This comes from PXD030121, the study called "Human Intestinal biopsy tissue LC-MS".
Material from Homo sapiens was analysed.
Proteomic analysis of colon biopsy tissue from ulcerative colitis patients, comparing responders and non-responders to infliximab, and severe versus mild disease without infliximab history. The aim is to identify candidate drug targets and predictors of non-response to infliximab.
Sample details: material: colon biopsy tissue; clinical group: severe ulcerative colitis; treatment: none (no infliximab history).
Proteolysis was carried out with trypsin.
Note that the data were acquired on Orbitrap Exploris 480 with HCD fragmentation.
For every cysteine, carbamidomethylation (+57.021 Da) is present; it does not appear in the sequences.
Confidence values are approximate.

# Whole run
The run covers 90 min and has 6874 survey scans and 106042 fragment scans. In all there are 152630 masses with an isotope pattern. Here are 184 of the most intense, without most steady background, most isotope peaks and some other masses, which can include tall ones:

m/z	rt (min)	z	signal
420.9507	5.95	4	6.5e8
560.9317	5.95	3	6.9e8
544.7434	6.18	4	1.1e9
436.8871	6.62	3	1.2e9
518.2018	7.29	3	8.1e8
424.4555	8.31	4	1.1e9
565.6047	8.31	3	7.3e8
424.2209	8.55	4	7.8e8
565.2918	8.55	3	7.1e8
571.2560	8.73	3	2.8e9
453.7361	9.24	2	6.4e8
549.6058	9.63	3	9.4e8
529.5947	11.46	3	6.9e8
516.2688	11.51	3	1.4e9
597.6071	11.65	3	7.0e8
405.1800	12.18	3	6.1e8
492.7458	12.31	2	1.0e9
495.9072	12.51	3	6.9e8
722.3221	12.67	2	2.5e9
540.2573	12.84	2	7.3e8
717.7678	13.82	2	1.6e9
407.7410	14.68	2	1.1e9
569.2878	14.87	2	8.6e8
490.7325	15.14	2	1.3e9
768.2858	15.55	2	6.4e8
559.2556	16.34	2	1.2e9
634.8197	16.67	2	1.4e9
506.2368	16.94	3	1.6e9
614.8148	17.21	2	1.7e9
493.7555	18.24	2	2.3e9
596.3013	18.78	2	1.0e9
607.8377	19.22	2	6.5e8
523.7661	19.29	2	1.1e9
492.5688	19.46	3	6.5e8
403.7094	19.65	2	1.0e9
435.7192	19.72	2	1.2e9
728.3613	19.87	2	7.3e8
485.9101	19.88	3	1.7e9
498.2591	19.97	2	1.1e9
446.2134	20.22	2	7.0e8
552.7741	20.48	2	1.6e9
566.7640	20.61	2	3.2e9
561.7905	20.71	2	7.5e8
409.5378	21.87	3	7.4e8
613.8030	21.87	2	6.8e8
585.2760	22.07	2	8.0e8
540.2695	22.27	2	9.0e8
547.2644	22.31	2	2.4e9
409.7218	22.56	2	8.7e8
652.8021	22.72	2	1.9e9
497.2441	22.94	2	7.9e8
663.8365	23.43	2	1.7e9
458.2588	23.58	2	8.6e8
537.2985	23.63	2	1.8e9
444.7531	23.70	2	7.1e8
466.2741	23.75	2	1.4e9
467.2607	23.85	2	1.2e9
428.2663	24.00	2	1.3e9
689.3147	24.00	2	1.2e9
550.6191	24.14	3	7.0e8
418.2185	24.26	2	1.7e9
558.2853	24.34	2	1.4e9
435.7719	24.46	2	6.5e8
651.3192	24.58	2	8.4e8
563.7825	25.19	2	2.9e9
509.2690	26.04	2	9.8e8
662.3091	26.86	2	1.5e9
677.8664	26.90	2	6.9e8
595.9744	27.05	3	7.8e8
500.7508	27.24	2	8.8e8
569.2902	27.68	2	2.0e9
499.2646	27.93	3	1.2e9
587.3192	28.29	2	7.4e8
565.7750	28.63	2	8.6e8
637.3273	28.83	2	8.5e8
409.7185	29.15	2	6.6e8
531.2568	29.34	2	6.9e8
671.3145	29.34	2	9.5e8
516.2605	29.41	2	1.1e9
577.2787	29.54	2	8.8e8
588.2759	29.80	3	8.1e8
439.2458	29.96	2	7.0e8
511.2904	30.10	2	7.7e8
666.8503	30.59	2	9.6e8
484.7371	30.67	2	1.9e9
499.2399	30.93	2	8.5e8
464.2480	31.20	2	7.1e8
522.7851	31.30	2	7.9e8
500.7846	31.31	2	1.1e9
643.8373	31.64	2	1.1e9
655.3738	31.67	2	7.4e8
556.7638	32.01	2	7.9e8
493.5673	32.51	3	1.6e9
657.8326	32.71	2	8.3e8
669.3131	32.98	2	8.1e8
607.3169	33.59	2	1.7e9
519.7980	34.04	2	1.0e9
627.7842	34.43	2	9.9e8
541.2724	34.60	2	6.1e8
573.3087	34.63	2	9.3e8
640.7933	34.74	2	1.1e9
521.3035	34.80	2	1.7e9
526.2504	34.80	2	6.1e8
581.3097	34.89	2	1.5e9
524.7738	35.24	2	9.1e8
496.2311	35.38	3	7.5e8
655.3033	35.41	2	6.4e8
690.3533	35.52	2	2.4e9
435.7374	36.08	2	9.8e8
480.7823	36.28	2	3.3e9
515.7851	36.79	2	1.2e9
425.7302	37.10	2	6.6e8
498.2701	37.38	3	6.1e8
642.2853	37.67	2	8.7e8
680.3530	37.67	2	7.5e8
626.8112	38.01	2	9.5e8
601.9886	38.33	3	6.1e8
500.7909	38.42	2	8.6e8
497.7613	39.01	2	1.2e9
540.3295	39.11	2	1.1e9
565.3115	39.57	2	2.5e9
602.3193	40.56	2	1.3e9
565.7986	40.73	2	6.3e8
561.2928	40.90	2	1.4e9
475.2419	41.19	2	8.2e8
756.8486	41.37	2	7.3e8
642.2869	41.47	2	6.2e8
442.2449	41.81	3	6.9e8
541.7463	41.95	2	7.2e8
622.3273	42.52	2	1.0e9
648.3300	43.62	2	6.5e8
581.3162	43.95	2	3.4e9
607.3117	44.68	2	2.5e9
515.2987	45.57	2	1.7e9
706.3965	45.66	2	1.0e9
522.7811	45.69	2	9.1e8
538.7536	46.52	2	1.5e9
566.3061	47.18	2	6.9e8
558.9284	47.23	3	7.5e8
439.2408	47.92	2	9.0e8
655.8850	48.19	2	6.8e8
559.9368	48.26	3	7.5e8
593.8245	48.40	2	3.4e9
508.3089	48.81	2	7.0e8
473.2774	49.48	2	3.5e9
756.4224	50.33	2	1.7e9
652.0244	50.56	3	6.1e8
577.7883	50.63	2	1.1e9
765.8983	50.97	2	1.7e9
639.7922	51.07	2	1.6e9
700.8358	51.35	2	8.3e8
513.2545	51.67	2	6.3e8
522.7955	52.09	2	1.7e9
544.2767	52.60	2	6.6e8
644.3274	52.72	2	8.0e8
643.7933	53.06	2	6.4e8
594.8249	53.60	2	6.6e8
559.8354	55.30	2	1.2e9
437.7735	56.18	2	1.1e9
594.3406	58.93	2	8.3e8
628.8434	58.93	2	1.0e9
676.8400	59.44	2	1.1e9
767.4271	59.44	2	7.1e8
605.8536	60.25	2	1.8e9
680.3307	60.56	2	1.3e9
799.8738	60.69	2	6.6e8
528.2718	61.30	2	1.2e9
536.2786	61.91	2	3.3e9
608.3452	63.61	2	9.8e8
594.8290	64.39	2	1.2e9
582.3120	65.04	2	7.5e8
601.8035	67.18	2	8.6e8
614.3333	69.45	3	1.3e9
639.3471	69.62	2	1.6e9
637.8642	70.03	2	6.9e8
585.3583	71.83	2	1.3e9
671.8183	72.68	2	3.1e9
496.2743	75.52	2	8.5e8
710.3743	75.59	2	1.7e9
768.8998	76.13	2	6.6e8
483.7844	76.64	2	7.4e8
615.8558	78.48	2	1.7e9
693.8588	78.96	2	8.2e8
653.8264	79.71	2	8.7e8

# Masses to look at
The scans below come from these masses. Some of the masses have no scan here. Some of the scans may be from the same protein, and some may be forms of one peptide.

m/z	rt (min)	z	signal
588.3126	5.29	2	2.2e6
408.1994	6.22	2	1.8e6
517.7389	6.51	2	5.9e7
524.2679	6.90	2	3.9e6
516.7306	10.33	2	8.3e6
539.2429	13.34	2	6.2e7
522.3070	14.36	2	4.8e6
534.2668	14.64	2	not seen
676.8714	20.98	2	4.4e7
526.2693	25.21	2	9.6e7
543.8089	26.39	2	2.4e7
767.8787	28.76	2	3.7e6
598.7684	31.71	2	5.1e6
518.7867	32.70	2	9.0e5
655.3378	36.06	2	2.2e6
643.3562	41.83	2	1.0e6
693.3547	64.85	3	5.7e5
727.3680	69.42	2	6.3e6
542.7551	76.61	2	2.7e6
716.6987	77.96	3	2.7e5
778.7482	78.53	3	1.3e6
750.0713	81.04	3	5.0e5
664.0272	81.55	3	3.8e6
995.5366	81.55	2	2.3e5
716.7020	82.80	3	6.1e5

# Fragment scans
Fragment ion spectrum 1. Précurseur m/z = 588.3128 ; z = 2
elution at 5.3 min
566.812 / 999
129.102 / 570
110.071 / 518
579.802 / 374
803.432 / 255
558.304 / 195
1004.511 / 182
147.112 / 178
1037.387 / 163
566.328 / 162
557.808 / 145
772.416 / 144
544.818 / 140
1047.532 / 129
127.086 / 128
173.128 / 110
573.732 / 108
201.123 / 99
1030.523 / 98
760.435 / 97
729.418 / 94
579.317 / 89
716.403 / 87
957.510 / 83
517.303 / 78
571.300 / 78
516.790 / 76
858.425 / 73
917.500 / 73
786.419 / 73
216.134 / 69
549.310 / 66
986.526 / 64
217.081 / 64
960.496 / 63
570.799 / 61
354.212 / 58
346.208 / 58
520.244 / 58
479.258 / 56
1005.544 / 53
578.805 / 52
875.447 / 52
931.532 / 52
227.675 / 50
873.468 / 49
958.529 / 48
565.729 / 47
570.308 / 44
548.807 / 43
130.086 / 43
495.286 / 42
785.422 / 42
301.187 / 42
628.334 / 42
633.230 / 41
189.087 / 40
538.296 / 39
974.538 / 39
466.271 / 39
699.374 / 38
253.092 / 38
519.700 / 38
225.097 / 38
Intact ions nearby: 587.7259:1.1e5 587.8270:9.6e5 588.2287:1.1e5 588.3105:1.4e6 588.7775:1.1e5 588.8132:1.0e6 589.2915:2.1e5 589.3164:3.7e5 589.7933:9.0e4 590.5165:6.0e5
Assignment: KSSTPEEVK[Carbamyl]K
Match probability: 75%
Protein: Cofilin-1 (CFL1, P23528), if the peptide is right
Matched peaks:
m/z 147.112: y1 +K
m/z 772.416: y6
m/z 873.468: y7 +T
m/z 960.496: y8 +S
m/z 1047.532: y9 +S
m/z 216.134: b2 +KS
m/z 858.425: b8
m/z 129.102: y1-H2O
m/z 130.086: y1-NH3
m/z 301.187: y2-NH3
m/z 579.317: prec-H2O²⁺
m/z 579.802: prec-NH3²⁺

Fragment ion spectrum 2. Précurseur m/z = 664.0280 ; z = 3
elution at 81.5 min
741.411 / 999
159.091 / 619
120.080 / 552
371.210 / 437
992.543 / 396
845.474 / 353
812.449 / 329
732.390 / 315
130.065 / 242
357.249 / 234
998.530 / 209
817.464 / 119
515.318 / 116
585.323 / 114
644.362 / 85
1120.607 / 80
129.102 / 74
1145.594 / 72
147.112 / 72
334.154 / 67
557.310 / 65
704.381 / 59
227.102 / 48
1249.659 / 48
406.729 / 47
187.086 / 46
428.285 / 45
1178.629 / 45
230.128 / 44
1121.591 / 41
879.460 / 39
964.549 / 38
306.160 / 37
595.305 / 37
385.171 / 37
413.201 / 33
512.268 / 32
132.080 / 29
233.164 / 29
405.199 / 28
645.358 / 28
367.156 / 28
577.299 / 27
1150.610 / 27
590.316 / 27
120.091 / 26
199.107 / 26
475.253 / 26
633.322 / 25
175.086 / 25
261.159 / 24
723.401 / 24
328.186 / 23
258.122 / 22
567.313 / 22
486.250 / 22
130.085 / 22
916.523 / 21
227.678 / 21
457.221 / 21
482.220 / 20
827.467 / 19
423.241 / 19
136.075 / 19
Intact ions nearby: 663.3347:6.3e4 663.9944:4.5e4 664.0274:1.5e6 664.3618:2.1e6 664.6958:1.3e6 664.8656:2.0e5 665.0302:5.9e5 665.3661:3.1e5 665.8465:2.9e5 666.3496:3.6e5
Assignment: KEDLVFIFWAPESAPLK
Match probability: 99%
Protein: Cofilin-1 (CFL1, P23528) (or a close relative)
Matched peaks:
m/z 147.112: y1 +K
m/z 357.249: y3 +PL
m/z 428.285: y4 +A
m/z 515.318: y5 +S
m/z 644.362: y6 +E
m/z 741.411: y7 +P
m/z 371.210: y7²⁺
m/z 812.449: y8 +A
m/z 406.729: y8²⁺
m/z 998.530: y9 +W
m/z 1145.594: y10 +F
m/z 187.086: b3²⁺ +KED
m/z 486.250: b4 +L
m/z 585.323: b5 +V
m/z 732.390: b6 +F
m/z 845.474: b7 +I
m/z 423.241: b7²⁺
m/z 992.543: b8 +F
m/z 1178.629: b9 +W
m/z 1249.659: b10 +A
m/z 129.102: y1-H2O
m/z 130.085: y1-NH3
m/z 723.401: y7-H2O
m/z 567.313: b5-H2O
m/z 827.467: b7-H2O
m/z 964.549: a8
m/z 199.107: internal-PE-CO
m/z 227.102: internal-PE
m/z 230.128: internal-WA-CO
m/z 233.164: internal-FI-CO
m/z 258.122: internal-WA
m/z 261.159: internal-FI
m/z 306.160: internal-FW-CO
m/z 328.186: internal-DLV
m/z 334.154: internal-FW
m/z 385.171: internal-APES
m/z 475.253: internal-DLVF
m/z 482.220: internal-PESAP
m/z 595.305: internal-PESAPL
m/z 120.080: immonium F
m/z 159.091: immonium W

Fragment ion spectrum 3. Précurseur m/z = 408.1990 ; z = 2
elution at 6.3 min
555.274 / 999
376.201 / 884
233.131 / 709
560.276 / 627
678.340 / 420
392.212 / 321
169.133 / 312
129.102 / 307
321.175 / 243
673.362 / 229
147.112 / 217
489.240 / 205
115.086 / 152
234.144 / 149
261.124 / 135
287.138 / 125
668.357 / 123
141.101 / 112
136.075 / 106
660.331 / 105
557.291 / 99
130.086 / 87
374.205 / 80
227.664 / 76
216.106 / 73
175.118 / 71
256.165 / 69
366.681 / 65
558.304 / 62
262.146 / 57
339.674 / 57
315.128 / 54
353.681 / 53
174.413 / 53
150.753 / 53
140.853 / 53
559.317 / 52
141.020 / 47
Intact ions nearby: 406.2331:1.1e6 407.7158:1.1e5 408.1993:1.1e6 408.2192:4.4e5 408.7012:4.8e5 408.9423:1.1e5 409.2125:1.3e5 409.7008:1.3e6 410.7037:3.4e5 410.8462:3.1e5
Assignment: M[Oxidation]IYASSK
Match probability: 99%
Protein: Cofilin-1 (CFL1, P23528) (or a close relative)
Matched peaks:
m/z 147.112: y1 +K
m/z 234.144: y2 +S
m/z 321.175: y3 +S
m/z 392.212: y4 +A
m/z 555.274: y5 +Y
m/z 668.357: y6 +I
m/z 261.124: b2 +M[Oxidation]I
m/z 129.102: y1-H2O
m/z 130.086: y1-NH3
m/z 374.205: y4-H2O
m/z 233.131: a2
m/z 376.201: prec-CH4SO²⁺
m/z 136.075: immonium Y

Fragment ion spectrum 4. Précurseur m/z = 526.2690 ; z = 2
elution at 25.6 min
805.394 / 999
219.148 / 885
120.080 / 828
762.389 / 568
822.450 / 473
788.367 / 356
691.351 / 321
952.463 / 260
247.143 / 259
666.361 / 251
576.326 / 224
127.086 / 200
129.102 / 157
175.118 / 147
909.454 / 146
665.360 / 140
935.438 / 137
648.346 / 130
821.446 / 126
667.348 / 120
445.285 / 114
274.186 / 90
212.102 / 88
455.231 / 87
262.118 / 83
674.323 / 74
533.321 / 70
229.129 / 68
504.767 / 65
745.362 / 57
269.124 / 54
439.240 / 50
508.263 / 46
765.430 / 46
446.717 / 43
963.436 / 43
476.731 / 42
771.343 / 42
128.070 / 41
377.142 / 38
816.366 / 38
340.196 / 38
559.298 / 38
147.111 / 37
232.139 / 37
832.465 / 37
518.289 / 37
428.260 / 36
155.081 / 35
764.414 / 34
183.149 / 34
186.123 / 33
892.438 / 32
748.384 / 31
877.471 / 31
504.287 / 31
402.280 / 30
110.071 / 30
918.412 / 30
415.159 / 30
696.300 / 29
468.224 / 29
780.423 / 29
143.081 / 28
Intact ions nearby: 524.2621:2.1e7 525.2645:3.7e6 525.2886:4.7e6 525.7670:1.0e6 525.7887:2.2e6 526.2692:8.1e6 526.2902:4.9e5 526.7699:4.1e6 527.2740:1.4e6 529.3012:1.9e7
Assignment: VFNDMK[Carbamyl]VR
Match probability: 90%
Protein: Cofilin-1 (CFL1, P23528) (or a close relative)
Matched peaks:
m/z 175.118: y1 +R
m/z 274.186: y2 +V
m/z 445.285: y3 +K[Carbamyl]
m/z 576.326: y4 +M
m/z 691.351: y5 +D
m/z 805.394: y6 +N
m/z 952.463: y7 +F
m/z 476.731: y7²⁺
m/z 247.143: b2 +VF
m/z 428.260: y3-NH3
m/z 559.298: y4-NH3
m/z 674.323: y5-NH3
m/z 788.367: y6-NH3
m/z 935.438: y7-NH3
m/z 468.224: y7-NH3²⁺
m/z 219.148: a2
m/z 262.118: internal-FN
m/z 377.142: internal-FND
m/z 120.080: immonium F

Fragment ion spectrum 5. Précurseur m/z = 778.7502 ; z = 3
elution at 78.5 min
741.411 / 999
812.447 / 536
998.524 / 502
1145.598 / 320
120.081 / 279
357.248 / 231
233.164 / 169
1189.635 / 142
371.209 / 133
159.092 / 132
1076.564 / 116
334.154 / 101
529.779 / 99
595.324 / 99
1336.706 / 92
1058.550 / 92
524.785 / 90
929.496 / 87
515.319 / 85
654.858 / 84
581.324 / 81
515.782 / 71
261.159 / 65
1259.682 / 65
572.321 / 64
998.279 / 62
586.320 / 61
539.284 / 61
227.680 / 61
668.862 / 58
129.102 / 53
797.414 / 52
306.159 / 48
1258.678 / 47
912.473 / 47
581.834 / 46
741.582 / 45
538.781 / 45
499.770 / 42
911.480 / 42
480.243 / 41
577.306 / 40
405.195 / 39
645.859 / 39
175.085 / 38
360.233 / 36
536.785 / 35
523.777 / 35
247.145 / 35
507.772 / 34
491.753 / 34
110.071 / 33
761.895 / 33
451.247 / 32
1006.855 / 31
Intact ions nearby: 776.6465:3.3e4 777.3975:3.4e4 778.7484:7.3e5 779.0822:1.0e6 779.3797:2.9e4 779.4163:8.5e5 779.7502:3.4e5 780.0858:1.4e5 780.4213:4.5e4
Relative to scan 2, the neutral mass is about 344.17 Da heavier. The peaks in common include that scan's y3, y5, y7, y7²⁺, y8, y9 and y10. Shifted by that mass, divided by the ion's charge: scan 2's b5 to 929.496 (b8 here), b6 to 1076.564 (b9 here), b7 to 1189.635 (b10 here), b7²⁺ to 595.324 (b10²⁺ here), b8 to 1336.706 (b11 here).
Assignment: ESKKEDLVFIFWAPESAPLK
Match probability: 90%
Protein: Cofilin-1 (CFL1, P23528) (or a close relative)
Matched peaks:
m/z 357.248: y3 +PLK
m/z 515.319: y5 +SA
m/z 741.411: y7 +PE
m/z 371.209: y7²⁺
m/z 812.447: y8 +A
m/z 998.524: y9 +W
m/z 499.770: y9²⁺
m/z 1145.598: y10 +F
m/z 1258.678: y11 +I
m/z 929.496: b8
m/z 1076.564: b9 +F
m/z 538.781: b9²⁺
m/z 1189.635: b10 +I
m/z 595.324: b10²⁺
m/z 1336.706: b11 +F
m/z 668.862: b11²⁺
m/z 761.895: b12²⁺ +W
m/z 797.414: b13²⁺ +A
m/z 129.102: y1-H2O
m/z 911.480: b8-H2O
m/z 912.473: b8-NH3
m/z 1058.550: b9-H2O
m/z 529.779: b9-H2O²⁺
m/z 586.320: b10-H2O²⁺
m/z 233.164: internal-FI-CO
m/z 247.145: internal-VF
m/z 261.159: internal-FI
m/z 306.159: internal-FW-CO
m/z 334.154: internal-FW
m/z 120.081: immonium F
m/z 159.092: immonium W
m/z 1259.682: y11 M+1

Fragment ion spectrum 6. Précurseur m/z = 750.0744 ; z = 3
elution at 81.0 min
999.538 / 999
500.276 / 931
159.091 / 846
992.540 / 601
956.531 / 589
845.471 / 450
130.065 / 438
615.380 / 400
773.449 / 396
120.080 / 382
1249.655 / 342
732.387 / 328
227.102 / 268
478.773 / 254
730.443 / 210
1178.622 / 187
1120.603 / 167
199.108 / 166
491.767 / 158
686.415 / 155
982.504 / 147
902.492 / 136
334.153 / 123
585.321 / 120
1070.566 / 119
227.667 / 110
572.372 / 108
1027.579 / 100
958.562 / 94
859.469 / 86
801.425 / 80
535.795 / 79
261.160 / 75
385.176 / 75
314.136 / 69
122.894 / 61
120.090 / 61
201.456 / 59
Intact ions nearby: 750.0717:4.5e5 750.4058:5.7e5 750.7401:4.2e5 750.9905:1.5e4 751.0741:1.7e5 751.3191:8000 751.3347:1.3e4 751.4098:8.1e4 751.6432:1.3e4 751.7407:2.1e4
Compared with scan 2, the neutral mass is about 258.14 Da heavier. Recurring here: that scan's b5, b6, b7, b8, b9 and b10. Moved by the same mass: scan 2's y3 to 615.380 (y5 here), y4 to 686.415 (y6 here), y5 to 773.449 (y7 here), y6 to 902.492 (y8 here), y7 to 999.538 (y9 here).
Assignment: KEDLVFIFWAPESAPLK[Carbamyl]SK
Match probability: 85%
Alternatives: KEDLVFIFWAPESAPLKSK[Carbamyl] - 5%
The site of the modification is ambiguous.
Protein: Cofilin-1 (CFL1, P23528) (or a close relative)
Matched peaks (best match):
m/z 615.380: y5
m/z 686.415: y6 +A
m/z 773.449: y7 +S
m/z 902.492: y8 +E
m/z 999.538: y9 +P
m/z 500.276: y9²⁺
m/z 1070.566: y10 +A
m/z 535.795: y10²⁺
m/z 585.321: b5
m/z 732.387: b6 +F
m/z 845.471: b7 +I
m/z 992.540: b8 +F
m/z 1178.622: b9 +W
m/z 1249.655: b10 +A
m/z 982.504: y9-NH3
m/z 491.767: y9-NH3²⁺
m/z 199.108: internal-PE-CO
m/z 227.102: internal-PE
m/z 261.160: internal-FI
m/z 314.136: internal-PES
m/z 334.153: internal-FW
m/z 120.080: immonium F
m/z 159.091: immonium W

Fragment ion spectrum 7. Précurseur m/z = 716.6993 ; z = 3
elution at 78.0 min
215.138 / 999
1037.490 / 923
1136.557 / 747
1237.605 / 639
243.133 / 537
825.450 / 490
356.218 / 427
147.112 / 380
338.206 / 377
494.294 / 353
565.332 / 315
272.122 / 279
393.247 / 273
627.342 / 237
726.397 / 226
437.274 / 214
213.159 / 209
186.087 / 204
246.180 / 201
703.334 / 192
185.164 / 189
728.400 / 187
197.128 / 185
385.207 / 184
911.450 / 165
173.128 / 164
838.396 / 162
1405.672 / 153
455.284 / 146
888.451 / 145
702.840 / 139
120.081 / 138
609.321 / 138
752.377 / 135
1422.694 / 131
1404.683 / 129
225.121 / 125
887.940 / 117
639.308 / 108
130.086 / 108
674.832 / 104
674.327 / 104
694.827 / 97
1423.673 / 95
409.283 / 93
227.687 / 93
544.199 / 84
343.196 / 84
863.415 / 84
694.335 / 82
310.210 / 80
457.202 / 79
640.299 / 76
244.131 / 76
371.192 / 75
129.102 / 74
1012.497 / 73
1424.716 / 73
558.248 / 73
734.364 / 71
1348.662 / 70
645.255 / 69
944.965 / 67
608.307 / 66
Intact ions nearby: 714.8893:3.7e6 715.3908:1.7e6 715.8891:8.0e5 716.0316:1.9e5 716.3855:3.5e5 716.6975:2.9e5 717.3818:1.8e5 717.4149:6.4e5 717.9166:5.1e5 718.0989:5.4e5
Assignment: EILVGDVGQTVD[Dehydrated]DPYATFVK
Match probability: 45%
Alternatives: EILVGDVGQTVDD[Dehydrated]PYATFVK - 45%
The site of the modification is ambiguous.
Protein: Cofilin-1 (CFL1, P23528)
Matched peaks (best match):
m/z 147.112: y1 +K
m/z 246.180: y2 +V
m/z 393.247: y3 +F
m/z 197.128: y3²⁺
m/z 494.294: y4 +T
m/z 565.332: y5 +A
m/z 728.400: y6 +Y
m/z 825.450: y7 +P
m/z 1037.490: y9 +D[Dehydrated]D
m/z 1136.557: y10 +V
m/z 1237.605: y11 +T
m/z 1422.694: y13 +GQ
m/z 243.133: b2 +EI
m/z 356.218: b3 +L
m/z 455.284: b4 +V
m/z 726.397: b7 +GDV
m/z 129.102: y1-H2O
m/z 130.086: y1-NH3
m/z 674.327: y12-H2O²⁺
m/z 1404.683: y13-H2O
m/z 702.840: y13-H2O²⁺
m/z 703.334: y13-NH3²⁺
m/z 752.377: y14-H2O²⁺
m/z 838.396: y16-H2O²⁺
m/z 887.940: y17-H2O²⁺
m/z 944.965: y18-NH3²⁺
m/z 225.121: b2-H2O
m/z 338.206: b3-H2O
m/z 437.274: b4-H2O
m/z 609.321: b6-H2O
m/z 215.138: a2
m/z 185.164: internal-LV-CO
m/z 186.087: internal-GQ
m/z 213.159: internal-LV
m/z 272.122: internal-VGD
m/z 371.192: internal-VGDV
m/z 385.207: internal-LVGD
m/z 120.081: immonium F
m/z 674.832: y12-H2O²⁺ M+1

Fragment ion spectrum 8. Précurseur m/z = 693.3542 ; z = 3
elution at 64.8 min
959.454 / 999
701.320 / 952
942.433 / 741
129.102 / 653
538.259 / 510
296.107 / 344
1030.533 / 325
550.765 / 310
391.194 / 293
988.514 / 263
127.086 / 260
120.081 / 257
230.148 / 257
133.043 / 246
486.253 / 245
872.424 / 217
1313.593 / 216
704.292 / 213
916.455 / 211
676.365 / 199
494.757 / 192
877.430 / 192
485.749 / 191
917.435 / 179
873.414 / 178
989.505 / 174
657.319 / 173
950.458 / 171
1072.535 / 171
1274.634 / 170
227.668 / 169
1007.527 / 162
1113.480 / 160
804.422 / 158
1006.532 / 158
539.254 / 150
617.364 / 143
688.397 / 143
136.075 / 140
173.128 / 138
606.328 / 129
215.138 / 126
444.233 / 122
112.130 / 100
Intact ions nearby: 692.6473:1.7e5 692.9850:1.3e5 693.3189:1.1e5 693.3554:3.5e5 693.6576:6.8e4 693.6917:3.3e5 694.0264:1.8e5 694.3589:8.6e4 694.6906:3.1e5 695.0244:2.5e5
Assignment: TKVEAFQTTISK[Carbamyl]YFSER
Match probability: 90%
Protein: Proteasome activator complex subunit 2 (PSME2, Q9UL46)
Matched peaks:
m/z 391.194: y3 +SER
m/z 538.259: y4 +F
m/z 701.320: y5 +Y
m/z 872.424: y6 +K[Carbamyl]
m/z 959.454: y7 +S
m/z 1072.535: y8 +I
m/z 1274.634: y10 +TT
m/z 230.148: b2 +TK
m/z 676.365: b6
m/z 804.422: b7 +Q
m/z 1006.532: b9 +TT
m/z 942.433: y7-NH3
m/z 916.455: y15-NH3²⁺
m/z 444.233: b8-H2O²⁺
m/z 988.514: b9-H2O
m/z 989.505: b9-NH3
m/z 494.757: b9-H2O²⁺
m/z 215.138: internal-TI
m/z 120.081: immonium F
m/z 136.075: immonium Y
m/z 1007.527: b9 M+1

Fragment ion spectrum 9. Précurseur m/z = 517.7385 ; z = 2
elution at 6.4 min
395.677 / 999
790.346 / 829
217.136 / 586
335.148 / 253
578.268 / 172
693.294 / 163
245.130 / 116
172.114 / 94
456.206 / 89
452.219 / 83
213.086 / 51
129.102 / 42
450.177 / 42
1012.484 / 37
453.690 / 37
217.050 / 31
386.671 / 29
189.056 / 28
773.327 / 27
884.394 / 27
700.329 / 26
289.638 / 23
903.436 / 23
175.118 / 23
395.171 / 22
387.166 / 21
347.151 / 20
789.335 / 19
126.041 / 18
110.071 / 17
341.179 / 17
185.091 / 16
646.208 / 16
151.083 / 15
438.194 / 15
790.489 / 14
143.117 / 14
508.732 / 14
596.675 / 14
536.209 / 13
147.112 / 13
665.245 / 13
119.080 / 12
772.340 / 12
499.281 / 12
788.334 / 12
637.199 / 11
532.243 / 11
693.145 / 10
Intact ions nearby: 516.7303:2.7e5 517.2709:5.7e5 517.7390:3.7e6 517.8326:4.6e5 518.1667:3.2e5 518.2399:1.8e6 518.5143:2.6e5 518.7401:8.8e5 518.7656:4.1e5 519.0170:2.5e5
Assignment: MLPDKDCR
Match probability: 99%
Protein: Cofilin-1 (CFL1, P23528)
Matched peaks:
m/z 175.118: y1 +R
m/z 335.148: y2 +C
m/z 450.177: y3 +D
m/z 578.268: y4 +K
m/z 289.638: y4²⁺
m/z 693.294: y5 +D
m/z 347.151: y5²⁺
m/z 790.346: y6 +P
m/z 395.677: y6²⁺
m/z 903.436: y7 +L
m/z 452.219: y7²⁺
m/z 245.130: b2 +ML
m/z 700.329: b6
m/z 772.340: y6-H2O
m/z 773.327: y6-NH3
m/z 386.671: y6-H2O²⁺
m/z 387.166: y6-NH3²⁺
m/z 217.136: a2
m/z 508.732: prec-H2O²⁺
m/z 185.091: internal-PD-CO
m/z 213.086: internal-PD
m/z 341.179: internal-PDK
m/z 456.206: internal-PDKD

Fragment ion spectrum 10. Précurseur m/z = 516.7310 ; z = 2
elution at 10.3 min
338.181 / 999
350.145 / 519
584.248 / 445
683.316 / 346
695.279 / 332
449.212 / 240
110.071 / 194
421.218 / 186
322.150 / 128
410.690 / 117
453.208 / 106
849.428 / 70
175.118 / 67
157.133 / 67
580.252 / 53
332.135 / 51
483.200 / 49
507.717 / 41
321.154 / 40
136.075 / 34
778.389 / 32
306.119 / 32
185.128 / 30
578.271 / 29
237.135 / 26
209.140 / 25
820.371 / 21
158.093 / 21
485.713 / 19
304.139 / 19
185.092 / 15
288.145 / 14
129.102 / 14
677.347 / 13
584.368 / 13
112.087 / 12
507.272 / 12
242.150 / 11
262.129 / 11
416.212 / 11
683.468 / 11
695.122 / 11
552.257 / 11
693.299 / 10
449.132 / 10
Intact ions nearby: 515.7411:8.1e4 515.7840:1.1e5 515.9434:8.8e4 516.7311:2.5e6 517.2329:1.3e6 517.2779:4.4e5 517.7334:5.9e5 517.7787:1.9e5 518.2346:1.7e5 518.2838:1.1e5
Assignment: [Glu->pyro-Glu]-ETHVMDYR
Match probability: 70%
Protein: Proteasome activator complex subunit 2 (PSME2, Q9UL46), if the peptide is right
Matched peaks:
m/z 175.118: y1 +R
m/z 338.181: y2 +Y
m/z 453.208: y3 +D
m/z 584.248: y4 +M
m/z 683.316: y5 +V
m/z 820.371: y6 +H
m/z 410.690: y6²⁺
m/z 350.145: b3 +[Glu->pyro-Glu]-ETH
m/z 449.212: b4 +V
m/z 580.252: b5 +M
m/z 695.279: b6 +D
m/z 158.093: y1-NH3
m/z 321.154: y2-NH3
m/z 332.135: b3-H2O
m/z 185.092: a2
m/z 322.150: a3
m/z 421.218: a4
m/z 552.257: a5
m/z 209.140: internal-HV-CO
m/z 237.135: internal-HV
m/z 483.200: internal-HVMD
m/z 110.071: immonium H
m/z 112.087: immonium R-NH3
m/z 136.075: immonium Y

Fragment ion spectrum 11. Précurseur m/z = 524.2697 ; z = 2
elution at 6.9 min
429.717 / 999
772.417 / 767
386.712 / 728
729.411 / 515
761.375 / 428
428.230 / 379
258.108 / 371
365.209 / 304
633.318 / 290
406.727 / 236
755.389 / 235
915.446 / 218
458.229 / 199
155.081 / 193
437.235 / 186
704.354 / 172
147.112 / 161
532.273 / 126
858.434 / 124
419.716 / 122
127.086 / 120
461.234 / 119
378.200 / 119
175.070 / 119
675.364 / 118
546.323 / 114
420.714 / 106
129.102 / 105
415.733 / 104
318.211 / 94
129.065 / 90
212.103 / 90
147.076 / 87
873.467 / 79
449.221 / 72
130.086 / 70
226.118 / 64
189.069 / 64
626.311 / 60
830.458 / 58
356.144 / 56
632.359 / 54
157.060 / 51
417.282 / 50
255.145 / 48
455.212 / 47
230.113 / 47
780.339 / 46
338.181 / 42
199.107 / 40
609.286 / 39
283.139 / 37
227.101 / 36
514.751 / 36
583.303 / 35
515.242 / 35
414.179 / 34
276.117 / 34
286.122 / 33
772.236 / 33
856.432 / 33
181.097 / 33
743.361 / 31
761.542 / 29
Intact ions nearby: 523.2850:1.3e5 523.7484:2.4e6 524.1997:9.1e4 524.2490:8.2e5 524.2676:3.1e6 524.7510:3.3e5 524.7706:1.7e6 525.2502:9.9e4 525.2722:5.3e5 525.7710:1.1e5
Assignment: SSTPEEVK[Carbamyl]K
Match probability: 90%
Protein: Cofilin-1 (CFL1, P23528)
Matched peaks:
m/z 147.112: y1 +K
m/z 318.211: y2 +K[Carbamyl]
m/z 417.282: y3 +V
m/z 546.323: y4 +E
m/z 675.364: y5 +E
m/z 338.181: y5²⁺
m/z 772.417: y6 +P
m/z 386.712: y6²⁺
m/z 873.467: y7 +T
m/z 437.235: y7²⁺
m/z 175.070: b2 +SS
m/z 276.117: b3 +T
m/z 129.102: y1-H2O
m/z 130.086: y1-NH3
m/z 755.389: y6-NH3
m/z 378.200: y6-NH3²⁺
m/z 856.432: y7-NH3
m/z 428.230: y7-H2O²⁺
m/z 157.060: b2-H2O
m/z 258.108: b3-H2O
m/z 147.076: a2
m/z 181.097: internal-TP-H2O
m/z 199.107: internal-TP
m/z 227.101: internal-PE
m/z 356.144: internal-PEE
m/z 455.212: internal-PEEV
m/z 626.311: internal-PEEVK[Carbamyl]

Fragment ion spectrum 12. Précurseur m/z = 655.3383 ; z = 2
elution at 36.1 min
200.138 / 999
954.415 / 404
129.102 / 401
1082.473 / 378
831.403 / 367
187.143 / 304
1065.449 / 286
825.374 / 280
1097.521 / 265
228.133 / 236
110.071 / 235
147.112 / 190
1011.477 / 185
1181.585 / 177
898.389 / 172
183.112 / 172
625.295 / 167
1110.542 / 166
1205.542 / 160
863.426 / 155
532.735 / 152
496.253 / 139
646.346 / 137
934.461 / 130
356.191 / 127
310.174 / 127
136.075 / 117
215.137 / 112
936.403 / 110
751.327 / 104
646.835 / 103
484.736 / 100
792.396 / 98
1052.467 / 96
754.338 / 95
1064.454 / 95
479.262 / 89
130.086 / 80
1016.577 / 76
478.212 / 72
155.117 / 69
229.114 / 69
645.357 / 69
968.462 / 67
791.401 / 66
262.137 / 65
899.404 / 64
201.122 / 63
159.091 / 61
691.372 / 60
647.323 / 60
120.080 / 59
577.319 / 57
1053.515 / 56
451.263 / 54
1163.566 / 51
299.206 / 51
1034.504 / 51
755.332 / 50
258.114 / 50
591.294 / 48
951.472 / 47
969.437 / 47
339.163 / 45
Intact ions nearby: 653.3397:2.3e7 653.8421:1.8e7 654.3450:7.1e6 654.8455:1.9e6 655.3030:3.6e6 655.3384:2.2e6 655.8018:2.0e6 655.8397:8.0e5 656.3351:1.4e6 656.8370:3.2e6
Assignment: KAVLFCLSEDK
Match probability: 90%
Protein: Cofilin-1 (CFL1, P23528)
Matched peaks:
m/z 147.112: y1 +K
m/z 262.137: y2 +D
m/z 478.212: y4 +SE
m/z 591.294: y5 +L
m/z 751.327: y6 +C
m/z 898.389: y7 +F
m/z 1011.477: y8 +L
m/z 1110.542: y9 +V
m/z 1181.585: y10 +A
m/z 200.138: b2 +KA
m/z 299.206: b3 +V
m/z 1163.566: b10
m/z 129.102: y1-H2O
m/z 130.086: y1-NH3
m/z 183.112: b2-NH3
m/z 646.346: prec-H2O²⁺
m/z 646.835: prec-NH3²⁺
m/z 120.080: immonium F
Further peaks fit a co-eluting peptide: NLQEAEEWYK (2+, m/z 655.30): b2 228.133, y2 310.174, b3 356.191, y3 496.253, y4 625.295, y5 754.338, y6 825.374, y7 954.415, y8 1082.473

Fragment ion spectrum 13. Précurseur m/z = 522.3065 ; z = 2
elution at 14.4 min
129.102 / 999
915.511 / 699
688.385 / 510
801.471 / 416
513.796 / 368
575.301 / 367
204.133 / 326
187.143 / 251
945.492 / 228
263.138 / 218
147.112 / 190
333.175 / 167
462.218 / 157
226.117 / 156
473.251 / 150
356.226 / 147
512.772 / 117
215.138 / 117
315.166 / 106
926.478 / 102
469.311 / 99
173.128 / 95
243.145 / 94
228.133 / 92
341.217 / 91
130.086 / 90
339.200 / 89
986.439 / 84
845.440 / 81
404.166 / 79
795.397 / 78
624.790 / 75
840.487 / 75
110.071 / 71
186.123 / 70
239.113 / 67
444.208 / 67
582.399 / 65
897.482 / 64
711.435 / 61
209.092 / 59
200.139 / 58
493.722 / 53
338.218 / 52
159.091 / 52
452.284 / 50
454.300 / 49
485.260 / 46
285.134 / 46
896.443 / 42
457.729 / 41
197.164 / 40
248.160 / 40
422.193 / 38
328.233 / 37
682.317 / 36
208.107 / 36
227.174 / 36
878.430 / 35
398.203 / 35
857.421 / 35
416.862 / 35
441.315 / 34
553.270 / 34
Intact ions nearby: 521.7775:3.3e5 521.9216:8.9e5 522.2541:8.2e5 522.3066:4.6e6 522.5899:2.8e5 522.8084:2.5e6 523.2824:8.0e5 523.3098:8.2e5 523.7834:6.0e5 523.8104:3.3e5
Assignment: KNIILEEGK
Match probability: 99%
Protein: Cofilin-1 (CFL1, P23528)
Matched peaks:
m/z 147.112: y1 +K
m/z 204.133: y2 +G
m/z 333.175: y3 +E
m/z 462.218: y4 +E
m/z 575.301: y5 +L
m/z 688.385: y6 +I
m/z 801.471: y7 +I
m/z 915.511: y8 +N
m/z 243.145: b2 +KN
m/z 356.226: b3 +I
m/z 469.311: b4 +I
m/z 582.399: b5 +L
m/z 711.435: b6 +E
m/z 840.487: b7 +E
m/z 129.102: y1-H2O
m/z 130.086: y1-NH3
m/z 186.123: y2-H2O
m/z 315.166: y3-H2O
m/z 444.208: y4-H2O
m/z 226.117: b2-NH3
m/z 338.218: b3-H2O
m/z 339.200: b3-NH3
m/z 452.284: b4-NH3
m/z 328.233: a3
m/z 441.315: a4
m/z 513.796: prec-NH3²⁺
m/z 200.139: internal-NI-CO
m/z 227.174: internal-II
m/z 228.133: internal-NI
m/z 341.217: internal-NII
m/z 454.300: internal-NIIL
m/z 485.260: internal-ILEE

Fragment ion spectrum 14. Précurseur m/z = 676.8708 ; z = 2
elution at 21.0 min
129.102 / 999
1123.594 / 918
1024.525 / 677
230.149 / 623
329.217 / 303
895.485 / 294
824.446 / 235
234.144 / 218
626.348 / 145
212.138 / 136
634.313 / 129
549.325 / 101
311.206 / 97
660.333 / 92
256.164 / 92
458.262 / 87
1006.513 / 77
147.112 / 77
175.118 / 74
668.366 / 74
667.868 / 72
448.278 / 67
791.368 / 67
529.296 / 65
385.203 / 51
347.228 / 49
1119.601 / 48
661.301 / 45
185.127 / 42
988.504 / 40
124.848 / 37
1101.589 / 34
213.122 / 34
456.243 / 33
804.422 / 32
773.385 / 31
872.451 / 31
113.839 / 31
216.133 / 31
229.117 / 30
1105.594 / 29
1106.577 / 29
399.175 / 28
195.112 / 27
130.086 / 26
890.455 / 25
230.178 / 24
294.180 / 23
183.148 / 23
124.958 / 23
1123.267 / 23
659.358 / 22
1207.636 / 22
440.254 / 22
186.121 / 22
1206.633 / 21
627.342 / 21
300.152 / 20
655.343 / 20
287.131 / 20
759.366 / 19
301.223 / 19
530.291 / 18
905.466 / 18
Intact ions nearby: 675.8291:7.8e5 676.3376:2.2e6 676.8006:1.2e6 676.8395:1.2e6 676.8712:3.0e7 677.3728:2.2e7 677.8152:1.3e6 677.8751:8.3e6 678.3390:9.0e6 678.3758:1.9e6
Compared with scan 8, the neutral mass is about 725.31 Da lighter. Recurring here: that scan's b2, b7 and b9. Moved by the same mass: scan 8's y6 to 147.112 (y1 here), y7 to 234.144 (y2 here), y8 to 347.228 (y3 here), y10 to 549.325 (y5 here).
Assignment: TKVEAFQTTISK
Match probability: 99%
Protein: Proteasome activator complex subunit 2 (PSME2, Q9UL46)
Matched peaks:
m/z 147.112: y1 +K
m/z 234.144: y2 +S
m/z 347.228: y3 +I
m/z 448.278: y4 +T
m/z 549.325: y5 +T
m/z 824.446: y7 +FQ
m/z 895.485: y8 +A
m/z 1024.525: y9 +E
m/z 1123.594: y10 +V
m/z 626.348: y11²⁺ +K
m/z 230.149: b2 +TK
m/z 329.217: b3 +V
m/z 458.262: b4 +E
m/z 529.296: b5 +A
m/z 804.422: b7 +FQ
m/z 905.466: b8 +T
m/z 1006.513: b9 +T
m/z 1119.601: b10 +I
m/z 1206.633: b11 +S
m/z 129.102: y1-H2O
m/z 130.086: y1-NH3
m/z 216.133: y2-H2O
m/z 1105.594: y10-H2O
m/z 1106.577: y10-NH3
m/z 212.138: b2-H2O
m/z 213.122: b2-NH3
m/z 311.206: b3-H2O
m/z 988.504: b9-H2O
m/z 1101.589: b10-H2O
m/z 301.223: a3
m/z 667.868: prec-H2O²⁺
m/z 229.117: internal-VE
m/z 300.152: internal-VEA
m/z 668.366: prec-H2O²⁺ M+1
m/z 1207.636: b11 M+1

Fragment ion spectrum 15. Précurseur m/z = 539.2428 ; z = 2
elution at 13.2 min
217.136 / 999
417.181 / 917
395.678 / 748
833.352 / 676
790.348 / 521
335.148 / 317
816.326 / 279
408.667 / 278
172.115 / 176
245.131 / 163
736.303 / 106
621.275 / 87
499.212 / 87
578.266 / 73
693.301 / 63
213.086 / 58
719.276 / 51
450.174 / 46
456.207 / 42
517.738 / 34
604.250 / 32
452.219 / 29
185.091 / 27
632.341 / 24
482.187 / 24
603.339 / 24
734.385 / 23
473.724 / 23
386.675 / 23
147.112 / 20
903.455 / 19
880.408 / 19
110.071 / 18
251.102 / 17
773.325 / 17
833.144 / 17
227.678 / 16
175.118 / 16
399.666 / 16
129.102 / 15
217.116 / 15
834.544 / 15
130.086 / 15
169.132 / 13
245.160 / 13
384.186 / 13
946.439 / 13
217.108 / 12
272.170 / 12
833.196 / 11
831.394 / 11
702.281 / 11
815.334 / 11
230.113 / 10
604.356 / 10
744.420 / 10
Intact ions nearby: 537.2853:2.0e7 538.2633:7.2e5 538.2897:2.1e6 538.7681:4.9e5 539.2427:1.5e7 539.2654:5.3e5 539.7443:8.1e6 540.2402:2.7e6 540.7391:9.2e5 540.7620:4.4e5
Against scan 9, this peptide measures about 43.01 Da heavier. Recurring here: that scan's b2, y1, y2 and y3. Shifted by that mass, divided by the ion's charge: scan 9's y4 to 621.275, y5 to 736.303, y6 to 833.352, y6²⁺ to 417.181, y7 to 946.439.
Assignment: MLPDK[Carbamyl]DCR
Match probability: 90%
Protein: Cofilin-1 (CFL1, P23528)
Matched peaks:
m/z 175.118: y1 +R
m/z 335.148: y2 +C
m/z 450.174: y3 +D
m/z 621.275: y4 +K[Carbamyl]
m/z 736.303: y5 +D
m/z 833.352: y6 +P
m/z 417.181: y6²⁺
m/z 946.439: y7 +L
m/z 473.724: y7²⁺
m/z 245.131: b2 +ML
m/z 604.250: y4-NH3
m/z 719.276: y5-NH3
m/z 816.326: y6-NH3
m/z 408.667: y6-NH3²⁺
m/z 217.136: a2
m/z 185.091: internal-PD-CO
m/z 213.086: internal-PD
m/z 384.186: internal-PDK[Carbamyl]
m/z 499.212: internal-PDK[Carbamyl]D

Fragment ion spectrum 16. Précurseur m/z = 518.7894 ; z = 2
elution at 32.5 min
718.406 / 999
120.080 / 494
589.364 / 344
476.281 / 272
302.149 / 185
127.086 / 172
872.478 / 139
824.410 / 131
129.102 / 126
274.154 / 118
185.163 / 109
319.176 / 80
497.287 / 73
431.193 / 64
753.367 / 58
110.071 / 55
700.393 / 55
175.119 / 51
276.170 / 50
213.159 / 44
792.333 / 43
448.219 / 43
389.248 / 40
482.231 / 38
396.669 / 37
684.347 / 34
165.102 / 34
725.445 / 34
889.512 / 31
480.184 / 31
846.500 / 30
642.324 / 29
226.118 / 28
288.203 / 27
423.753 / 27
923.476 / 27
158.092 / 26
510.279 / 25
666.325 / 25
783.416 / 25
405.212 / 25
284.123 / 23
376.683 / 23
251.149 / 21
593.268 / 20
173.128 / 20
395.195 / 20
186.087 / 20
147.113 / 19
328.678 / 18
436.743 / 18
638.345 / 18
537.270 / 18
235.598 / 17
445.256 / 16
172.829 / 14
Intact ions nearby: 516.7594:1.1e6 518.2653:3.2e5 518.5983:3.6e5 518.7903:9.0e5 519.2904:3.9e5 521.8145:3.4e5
Assignment: FK[Carbamyl]ELSTLR
Match probability: 85%
Protein: Spectrin alpha chain, non-erythrocytic 1 (SPTAN1, Q13813)
Matched peaks:
m/z 175.119: y1 +R
m/z 288.203: y2 +L
m/z 389.248: y3 +T
m/z 476.281: y4 +S
m/z 589.364: y5 +L
m/z 718.406: y6 +E
m/z 889.512: y7 +K[Carbamyl]
m/z 445.256: y7²⁺
m/z 319.176: b2 +FK[Carbamyl]
m/z 448.219: b3 +E
m/z 158.092: y1-NH3
m/z 700.393: y6-H2O
m/z 872.478: y7-NH3
m/z 436.743: y7-NH3²⁺
m/z 302.149: b2-NH3
m/z 431.193: b3-NH3
m/z 510.279: prec-NH3²⁺
m/z 120.080: immonium F

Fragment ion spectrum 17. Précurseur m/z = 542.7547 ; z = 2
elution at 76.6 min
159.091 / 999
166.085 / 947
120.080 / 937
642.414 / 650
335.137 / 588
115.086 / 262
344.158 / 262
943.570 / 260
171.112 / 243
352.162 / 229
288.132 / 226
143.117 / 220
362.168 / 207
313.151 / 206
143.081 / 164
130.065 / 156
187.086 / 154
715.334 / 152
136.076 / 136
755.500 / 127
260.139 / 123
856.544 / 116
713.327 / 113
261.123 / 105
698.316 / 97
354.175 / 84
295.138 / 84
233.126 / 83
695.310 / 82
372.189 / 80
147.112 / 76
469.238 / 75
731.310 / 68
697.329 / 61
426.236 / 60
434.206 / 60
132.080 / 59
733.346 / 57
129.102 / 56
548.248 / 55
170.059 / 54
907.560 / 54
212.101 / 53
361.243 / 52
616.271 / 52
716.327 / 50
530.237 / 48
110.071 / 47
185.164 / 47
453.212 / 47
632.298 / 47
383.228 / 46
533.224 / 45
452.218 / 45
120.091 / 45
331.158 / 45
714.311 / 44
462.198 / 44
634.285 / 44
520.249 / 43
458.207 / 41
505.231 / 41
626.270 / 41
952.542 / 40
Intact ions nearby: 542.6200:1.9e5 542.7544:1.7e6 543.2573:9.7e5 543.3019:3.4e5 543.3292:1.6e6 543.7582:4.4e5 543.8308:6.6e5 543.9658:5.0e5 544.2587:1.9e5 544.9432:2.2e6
Assignment: VASNPYTWF
Match probability: 99%
Protein: Spectrin alpha chain, non-erythrocytic 1 (SPTAN1, Q13813)
Matched peaks:
m/z 166.085: y1 +F
m/z 352.162: y2 +W
m/z 453.212: y3 +T
m/z 616.271: y4 +Y
m/z 713.327: y5 +P
m/z 171.112: b2 +VA
m/z 372.189: b4 +SN
m/z 469.238: b5 +P
m/z 632.298: b6 +Y
m/z 733.346: b7 +T
m/z 695.310: y5-H2O
m/z 354.175: b4-H2O
m/z 452.218: b5-NH3
m/z 715.334: b7-H2O
m/z 716.327: b7-NH3
m/z 143.117: a2
m/z 212.101: internal-NP
m/z 233.126: internal-PY-CO
m/z 260.139: internal-TW-CO
m/z 261.123: internal-PY
m/z 288.132: internal-TW
m/z 344.158: internal-PYT-H2O
m/z 362.168: internal-PYT
m/z 462.198: internal-SNPY
m/z 548.248: internal-PYTW
m/z 120.080: immonium F
m/z 136.076: immonium Y
m/z 159.091: immonium W

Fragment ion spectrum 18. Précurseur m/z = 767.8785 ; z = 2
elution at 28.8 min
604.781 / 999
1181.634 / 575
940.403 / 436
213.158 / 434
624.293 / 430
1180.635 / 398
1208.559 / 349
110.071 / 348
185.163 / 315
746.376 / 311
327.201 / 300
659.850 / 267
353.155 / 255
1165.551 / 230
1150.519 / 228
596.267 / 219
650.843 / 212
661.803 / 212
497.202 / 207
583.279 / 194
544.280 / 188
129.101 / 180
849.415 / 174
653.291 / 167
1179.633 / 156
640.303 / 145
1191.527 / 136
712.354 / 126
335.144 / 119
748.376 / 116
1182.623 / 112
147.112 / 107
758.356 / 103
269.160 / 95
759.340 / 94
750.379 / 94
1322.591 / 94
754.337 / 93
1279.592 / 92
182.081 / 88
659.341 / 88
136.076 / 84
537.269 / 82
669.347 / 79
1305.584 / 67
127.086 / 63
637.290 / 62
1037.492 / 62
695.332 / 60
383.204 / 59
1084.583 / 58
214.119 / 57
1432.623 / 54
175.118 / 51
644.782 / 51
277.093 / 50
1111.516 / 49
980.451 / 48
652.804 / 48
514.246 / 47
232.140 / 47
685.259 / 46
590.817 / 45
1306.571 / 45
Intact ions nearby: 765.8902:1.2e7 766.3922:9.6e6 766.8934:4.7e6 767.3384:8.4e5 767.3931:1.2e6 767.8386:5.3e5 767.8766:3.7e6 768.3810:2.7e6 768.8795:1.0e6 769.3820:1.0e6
Assignment: IVNPK[Carbamyl]GEEKPSMY
Match probability: 90%
Protein: Proteasome activator complex subunit 2 (PSME2, Q9UL46)
Matched peaks:
m/z 182.081: y1 +Y
m/z 497.202: y4 +PSM
m/z 754.337: y6 +EK
m/z 940.403: y8 +GE
m/z 1111.516: y9 +K[Carbamyl]
m/z 1208.559: y10 +P
m/z 604.781: y10²⁺
m/z 1322.591: y11 +N
m/z 661.803: y11²⁺
m/z 213.158: b2 +IV
m/z 327.201: b3 +N
m/z 1191.527: y10-NH3
m/z 596.267: y10-NH3²⁺
m/z 1305.584: y11-NH3
m/z 652.804: y11-H2O²⁺
m/z 653.291: y11-NH3²⁺
m/z 185.163: a2
m/z 383.204: internal-NPK[Carbamyl]
m/z 712.354: internal-PK[Carbamyl]GEEK
m/z 136.076: immonium Y

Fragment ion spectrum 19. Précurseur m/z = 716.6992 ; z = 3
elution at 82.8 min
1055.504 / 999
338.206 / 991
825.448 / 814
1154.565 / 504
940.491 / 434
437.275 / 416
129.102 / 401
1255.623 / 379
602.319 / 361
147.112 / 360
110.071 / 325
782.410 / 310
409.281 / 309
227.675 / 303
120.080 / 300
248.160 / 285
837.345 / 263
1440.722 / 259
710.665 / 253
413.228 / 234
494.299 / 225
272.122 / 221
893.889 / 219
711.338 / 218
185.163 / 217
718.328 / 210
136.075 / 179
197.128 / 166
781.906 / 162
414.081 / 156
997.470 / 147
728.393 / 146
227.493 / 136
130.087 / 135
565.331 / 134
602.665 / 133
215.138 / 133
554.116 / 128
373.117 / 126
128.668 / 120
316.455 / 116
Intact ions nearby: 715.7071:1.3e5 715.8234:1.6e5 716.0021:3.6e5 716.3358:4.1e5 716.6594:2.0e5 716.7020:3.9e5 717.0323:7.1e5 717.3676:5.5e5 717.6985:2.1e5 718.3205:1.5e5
Assignment: [Glu->pyro-Glu]-EILVGDVGQTVDDPYATFVK
Match probability: 65%
Protein: Cofilin-1 (CFL1, P23528), if the peptide is right
Matched peaks:
m/z 147.112: y1 +K
m/z 197.128: y3²⁺ +FV
m/z 565.331: y5 +AT
m/z 728.393: y6 +Y
m/z 825.448: y7 +P
m/z 413.228: y7²⁺
m/z 940.491: y8 +D
m/z 1055.504: y9 +D
m/z 1154.565: y10 +V
m/z 1255.623: y11 +T
m/z 338.206: b3 +[Glu->pyro-Glu]-EIL
m/z 437.275: b4 +V
m/z 494.299: b5 +G
m/z 129.102: y1-H2O
m/z 130.087: y1-NH3
m/z 409.281: a4
m/z 272.122: internal-VGD
m/z 120.080: immonium F
m/z 136.075: immonium Y

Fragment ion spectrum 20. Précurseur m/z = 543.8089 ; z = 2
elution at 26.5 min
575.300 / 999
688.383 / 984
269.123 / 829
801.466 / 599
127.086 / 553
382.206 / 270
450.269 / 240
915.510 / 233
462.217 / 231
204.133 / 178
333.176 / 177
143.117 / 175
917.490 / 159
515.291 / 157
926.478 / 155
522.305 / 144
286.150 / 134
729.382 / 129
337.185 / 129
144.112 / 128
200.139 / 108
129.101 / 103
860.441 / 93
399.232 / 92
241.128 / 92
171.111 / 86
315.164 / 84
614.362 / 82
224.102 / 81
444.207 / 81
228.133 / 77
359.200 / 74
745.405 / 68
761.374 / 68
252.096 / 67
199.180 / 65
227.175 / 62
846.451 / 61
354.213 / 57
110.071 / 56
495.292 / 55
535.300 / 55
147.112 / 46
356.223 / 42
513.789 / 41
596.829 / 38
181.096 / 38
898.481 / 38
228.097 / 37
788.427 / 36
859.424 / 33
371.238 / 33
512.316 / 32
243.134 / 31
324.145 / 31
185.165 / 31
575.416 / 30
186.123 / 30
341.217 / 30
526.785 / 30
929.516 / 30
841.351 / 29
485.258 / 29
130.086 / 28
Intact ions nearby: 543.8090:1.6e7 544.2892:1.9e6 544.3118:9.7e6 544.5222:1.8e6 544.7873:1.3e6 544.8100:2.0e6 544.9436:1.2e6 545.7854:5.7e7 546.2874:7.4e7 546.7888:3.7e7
Compared with scan 13, this peptide measures about 43.00 Da heavier. Shared peaks include that scan's y1, y2, y3, y4, y5, y6, y7 and y8. Moved by the same mass: that scan's b2 to 286.150, b3 to 399.232, b4 to 512.316.
Assignment: K[Carbamyl]NIILEEGK
Match probability: 90%
Protein: Cofilin-1 (CFL1, P23528)
Matched peaks:
m/z 147.112: y1 +K
m/z 204.133: y2 +G
m/z 333.176: y3 +E
m/z 462.217: y4 +E
m/z 575.300: y5 +L
m/z 688.383: y6 +I
m/z 801.466: y7 +I
m/z 915.510: y8 +N
m/z 286.150: b2 +K[Carbamyl]N
m/z 399.232: b3 +I
m/z 512.316: b4 +I
m/z 129.101: y1-H2O
m/z 130.086: y1-NH3
m/z 186.123: y2-H2O
m/z 315.164: y3-H2O
m/z 444.207: y4-H2O
m/z 898.481: y8-NH3
m/z 269.123: b2-NH3
m/z 382.206: b3-NH3
m/z 495.292: b4-NH3
m/z 144.112: a1
m/z 371.238: a3
m/z 535.300: prec-NH3²⁺
m/z 199.180: internal-II-CO
m/z 200.139: internal-NI-CO
m/z 227.175: internal-II
m/z 228.133: internal-NI
m/z 243.134: internal-LE
m/z 341.217: internal-NII
m/z 485.258: internal-ILEE

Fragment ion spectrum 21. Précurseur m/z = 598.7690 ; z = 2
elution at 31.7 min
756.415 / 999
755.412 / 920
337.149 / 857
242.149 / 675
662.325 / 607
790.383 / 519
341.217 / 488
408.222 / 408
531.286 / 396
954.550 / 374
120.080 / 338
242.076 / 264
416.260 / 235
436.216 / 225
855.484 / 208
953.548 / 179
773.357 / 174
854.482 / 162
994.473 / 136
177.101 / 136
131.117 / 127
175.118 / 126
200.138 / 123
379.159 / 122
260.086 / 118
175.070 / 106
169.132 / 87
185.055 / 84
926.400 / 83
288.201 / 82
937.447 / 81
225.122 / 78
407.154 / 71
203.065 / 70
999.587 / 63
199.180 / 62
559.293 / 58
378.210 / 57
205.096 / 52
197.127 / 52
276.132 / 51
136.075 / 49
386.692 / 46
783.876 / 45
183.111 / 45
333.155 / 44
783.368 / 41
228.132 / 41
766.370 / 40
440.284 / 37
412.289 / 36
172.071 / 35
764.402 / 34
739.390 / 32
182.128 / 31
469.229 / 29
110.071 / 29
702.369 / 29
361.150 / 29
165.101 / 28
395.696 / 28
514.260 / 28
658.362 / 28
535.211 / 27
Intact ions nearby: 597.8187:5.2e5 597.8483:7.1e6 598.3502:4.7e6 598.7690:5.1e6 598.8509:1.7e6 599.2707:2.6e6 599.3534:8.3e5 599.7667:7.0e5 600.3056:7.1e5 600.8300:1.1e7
Assignment: NGVCSLEFDR
Match probability: 60%
Protein: Dynein axonemal assembly factor 10 (DNAAF10, Q96MX6), if the peptide is right
Matched peaks:
m/z 175.118: y1 +R
m/z 766.370: y6
m/z 926.400: y7 +C
m/z 172.071: b2 +NG
m/z 662.325: y5-NH3
m/z 120.080: immonium F
Further peaks fit a co-eluting peptide: LQVVPVAANQR (2+, m/z 597.85): b2 242.149, b3 341.217, b4 440.284, y5 559.293, y6 658.362, y7 755.412, y8 854.482, y9 953.548

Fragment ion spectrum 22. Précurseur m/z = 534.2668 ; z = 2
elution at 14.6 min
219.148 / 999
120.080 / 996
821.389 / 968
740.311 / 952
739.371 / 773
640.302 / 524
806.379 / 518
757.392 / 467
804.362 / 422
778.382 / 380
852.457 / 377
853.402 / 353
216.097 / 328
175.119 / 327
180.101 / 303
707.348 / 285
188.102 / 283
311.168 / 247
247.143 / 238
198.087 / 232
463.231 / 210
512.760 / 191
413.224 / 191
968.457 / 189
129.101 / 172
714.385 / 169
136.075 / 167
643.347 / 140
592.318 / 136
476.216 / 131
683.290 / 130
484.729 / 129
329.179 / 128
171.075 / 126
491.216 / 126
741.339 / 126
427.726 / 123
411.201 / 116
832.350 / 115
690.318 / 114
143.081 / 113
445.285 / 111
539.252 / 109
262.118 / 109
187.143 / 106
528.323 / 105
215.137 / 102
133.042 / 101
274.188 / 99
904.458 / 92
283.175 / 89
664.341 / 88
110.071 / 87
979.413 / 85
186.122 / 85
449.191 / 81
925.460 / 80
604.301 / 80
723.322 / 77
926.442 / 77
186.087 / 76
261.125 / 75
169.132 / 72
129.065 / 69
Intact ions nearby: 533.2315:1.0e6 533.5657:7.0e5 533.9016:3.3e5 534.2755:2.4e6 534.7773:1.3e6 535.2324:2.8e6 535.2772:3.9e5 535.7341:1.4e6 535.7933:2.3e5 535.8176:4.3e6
Relative to scan 4, the neutral mass is about 16.00 Da heavier. The peaks in common include that scan's b2, y1, y2 and y3. Moved by the same mass, divided by the ion's charge: that scan's y4 to 592.318, y5 to 707.348, y6 to 821.389, y7 to 968.457, y7²⁺ to 484.729.
Assignment: VFNDM[Oxidation]K[Carbamyl]VR
Match probability: 90%
Protein: Cofilin-1 (CFL1, P23528) (or a close relative)
Matched peaks:
m/z 175.119: y1 +R
m/z 274.188: y2 +V
m/z 445.285: y3 +K[Carbamyl]
m/z 592.318: y4 +M[Oxidation]
m/z 707.348: y5 +D
m/z 821.389: y6 +N
m/z 411.201: y6²⁺
m/z 968.457: y7 +F
m/z 484.729: y7²⁺
m/z 247.143: b2 +VF
m/z 476.216: b4 +ND
m/z 528.323: y4-CH4SO
m/z 643.347: y5-CH4SO
m/z 690.318: y5-NH3
m/z 757.392: y6-CH4SO
m/z 804.362: y6-NH3
m/z 904.458: y7-CH4SO
m/z 219.148: a2
m/z 120.080: immonium F

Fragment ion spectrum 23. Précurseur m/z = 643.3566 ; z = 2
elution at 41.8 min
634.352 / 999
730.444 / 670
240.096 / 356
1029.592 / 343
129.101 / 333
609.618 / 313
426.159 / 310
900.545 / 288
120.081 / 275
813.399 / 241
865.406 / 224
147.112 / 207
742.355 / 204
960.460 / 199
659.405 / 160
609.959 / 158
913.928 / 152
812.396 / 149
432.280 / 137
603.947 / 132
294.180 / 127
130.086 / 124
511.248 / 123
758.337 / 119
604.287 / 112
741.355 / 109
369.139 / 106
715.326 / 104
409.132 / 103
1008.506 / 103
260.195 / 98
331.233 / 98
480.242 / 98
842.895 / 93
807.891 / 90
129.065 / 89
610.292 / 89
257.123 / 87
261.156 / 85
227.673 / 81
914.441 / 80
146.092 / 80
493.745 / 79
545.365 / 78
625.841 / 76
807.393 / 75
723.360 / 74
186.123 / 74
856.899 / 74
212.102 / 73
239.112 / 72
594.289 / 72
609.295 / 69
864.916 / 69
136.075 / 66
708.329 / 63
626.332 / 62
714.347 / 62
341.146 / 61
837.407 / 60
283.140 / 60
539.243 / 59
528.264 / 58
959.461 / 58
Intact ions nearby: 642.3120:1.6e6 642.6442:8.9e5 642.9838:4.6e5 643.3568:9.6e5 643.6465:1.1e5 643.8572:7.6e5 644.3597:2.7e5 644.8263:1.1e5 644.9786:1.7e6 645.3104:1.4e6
Assignment: QQEGIANITALK
Match probability: 99%
Protein: Spectrin alpha chain, non-erythrocytic 1 (SPTAN1, Q13813)
Matched peaks:
m/z 147.112: y1 +K
m/z 260.195: y2 +L
m/z 331.233: y3 +A
m/z 432.280: y4 +T
m/z 545.365: y5 +I
m/z 659.405: y6 +N
m/z 730.444: y7 +A
m/z 900.545: y9 +GI
m/z 1029.592: y10 +E
m/z 257.123: b2 +QQ
m/z 741.355: b7
m/z 129.101: y1-H2O
m/z 130.086: y1-NH3
m/z 239.112: b2-H2O
m/z 240.096: b2-NH3
m/z 369.139: b3-NH3
m/z 426.159: b4-NH3
m/z 539.243: b5-NH3
m/z 609.295: b6-H2O
m/z 837.407: b8-NH3
m/z 1008.506: b10-H2O
m/z 634.352: prec-H2O²⁺

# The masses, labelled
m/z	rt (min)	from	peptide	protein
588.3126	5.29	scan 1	KSSTPEEVK[Carbamyl]K (uncertain)	CFL1, if the peptide is right
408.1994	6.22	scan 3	M[Oxidation]IYASSK	CFL1 (or a close relative)
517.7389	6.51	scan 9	MLPDKDCR	CFL1
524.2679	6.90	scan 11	SSTPEEVK[Carbamyl]K	CFL1
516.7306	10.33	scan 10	[Glu->pyro-Glu]-ETHVMDYR (uncertain)	PSME2, if the peptide is right
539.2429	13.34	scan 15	MLPDK[Carbamyl]DCR	CFL1
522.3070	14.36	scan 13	KNIILEEGK	CFL1
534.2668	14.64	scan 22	VFNDM[Oxidation]K[Carbamyl]VR	CFL1 (or a close relative)
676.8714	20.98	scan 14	TKVEAFQTTISK	PSME2
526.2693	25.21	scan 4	VFNDMK[Carbamyl]VR	CFL1 (or a close relative)
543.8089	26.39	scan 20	K[Carbamyl]NIILEEGK	CFL1
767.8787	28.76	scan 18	IVNPK[Carbamyl]GEEKPSMY	PSME2
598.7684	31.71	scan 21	NGVCSLEFDR (uncertain)	DNAAF10, if the peptide is right
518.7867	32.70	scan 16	FK[Carbamyl]ELSTLR	SPTAN1
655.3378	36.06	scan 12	KAVLFCLSEDK	CFL1
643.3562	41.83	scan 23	QQEGIANITALK	SPTAN1
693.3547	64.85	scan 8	TKVEAFQTTISK[Carbamyl]YFSER	PSME2
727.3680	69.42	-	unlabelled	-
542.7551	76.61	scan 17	VASNPYTWF	SPTAN1
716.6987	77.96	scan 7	EILVGDVGQTVD[Dehydrated]DPYATFVK (site uncertain)	CFL1
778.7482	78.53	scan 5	ESKKEDLVFIFWAPESAPLK	CFL1 (or a close relative)
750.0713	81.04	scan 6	KEDLVFIFWAPESAPLK[Carbamyl]SK (site uncertain)	CFL1 (or a close relative)
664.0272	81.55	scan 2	KEDLVFIFWAPESAPLK	CFL1 (or a close relative)
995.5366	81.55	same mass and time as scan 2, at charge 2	KEDLVFIFWAPESAPLK	CFL1 (or a close relative)
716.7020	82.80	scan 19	[Glu->pyro-Glu]-EILVGDVGQTVDDPYATFVK (uncertain)	CFL1, if the peptide is right

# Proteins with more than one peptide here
- Scans 2, 3, 4, 5, 6, 7, 9, 11, 12, 13, 15, 20 and 22: 10 peptides of Cofilin-1 (CFL1, P23528). These scans cover residues 14-21, 23-31, 34-81 and 93-121 of its 166 residues. 5 of the peptides could also come from a close relative. Scans 1 and 19 may belong here too.
- Scans 8, 14 and 18: 3 peptides of Proteasome activator complex subunit 2 (PSME2, Q9UL46). These scans cover residues 155-171 and 227-239 of its 239 residues. Scan 10 may belong here too.
- Scans 16, 17 and 23: 3 peptides of Spectrin alpha chain, non-erythrocytic 1 (SPTAN1, Q13813). These scans cover residues 29-36, 2029-2040 and 2162-2170 of its 2472 residues.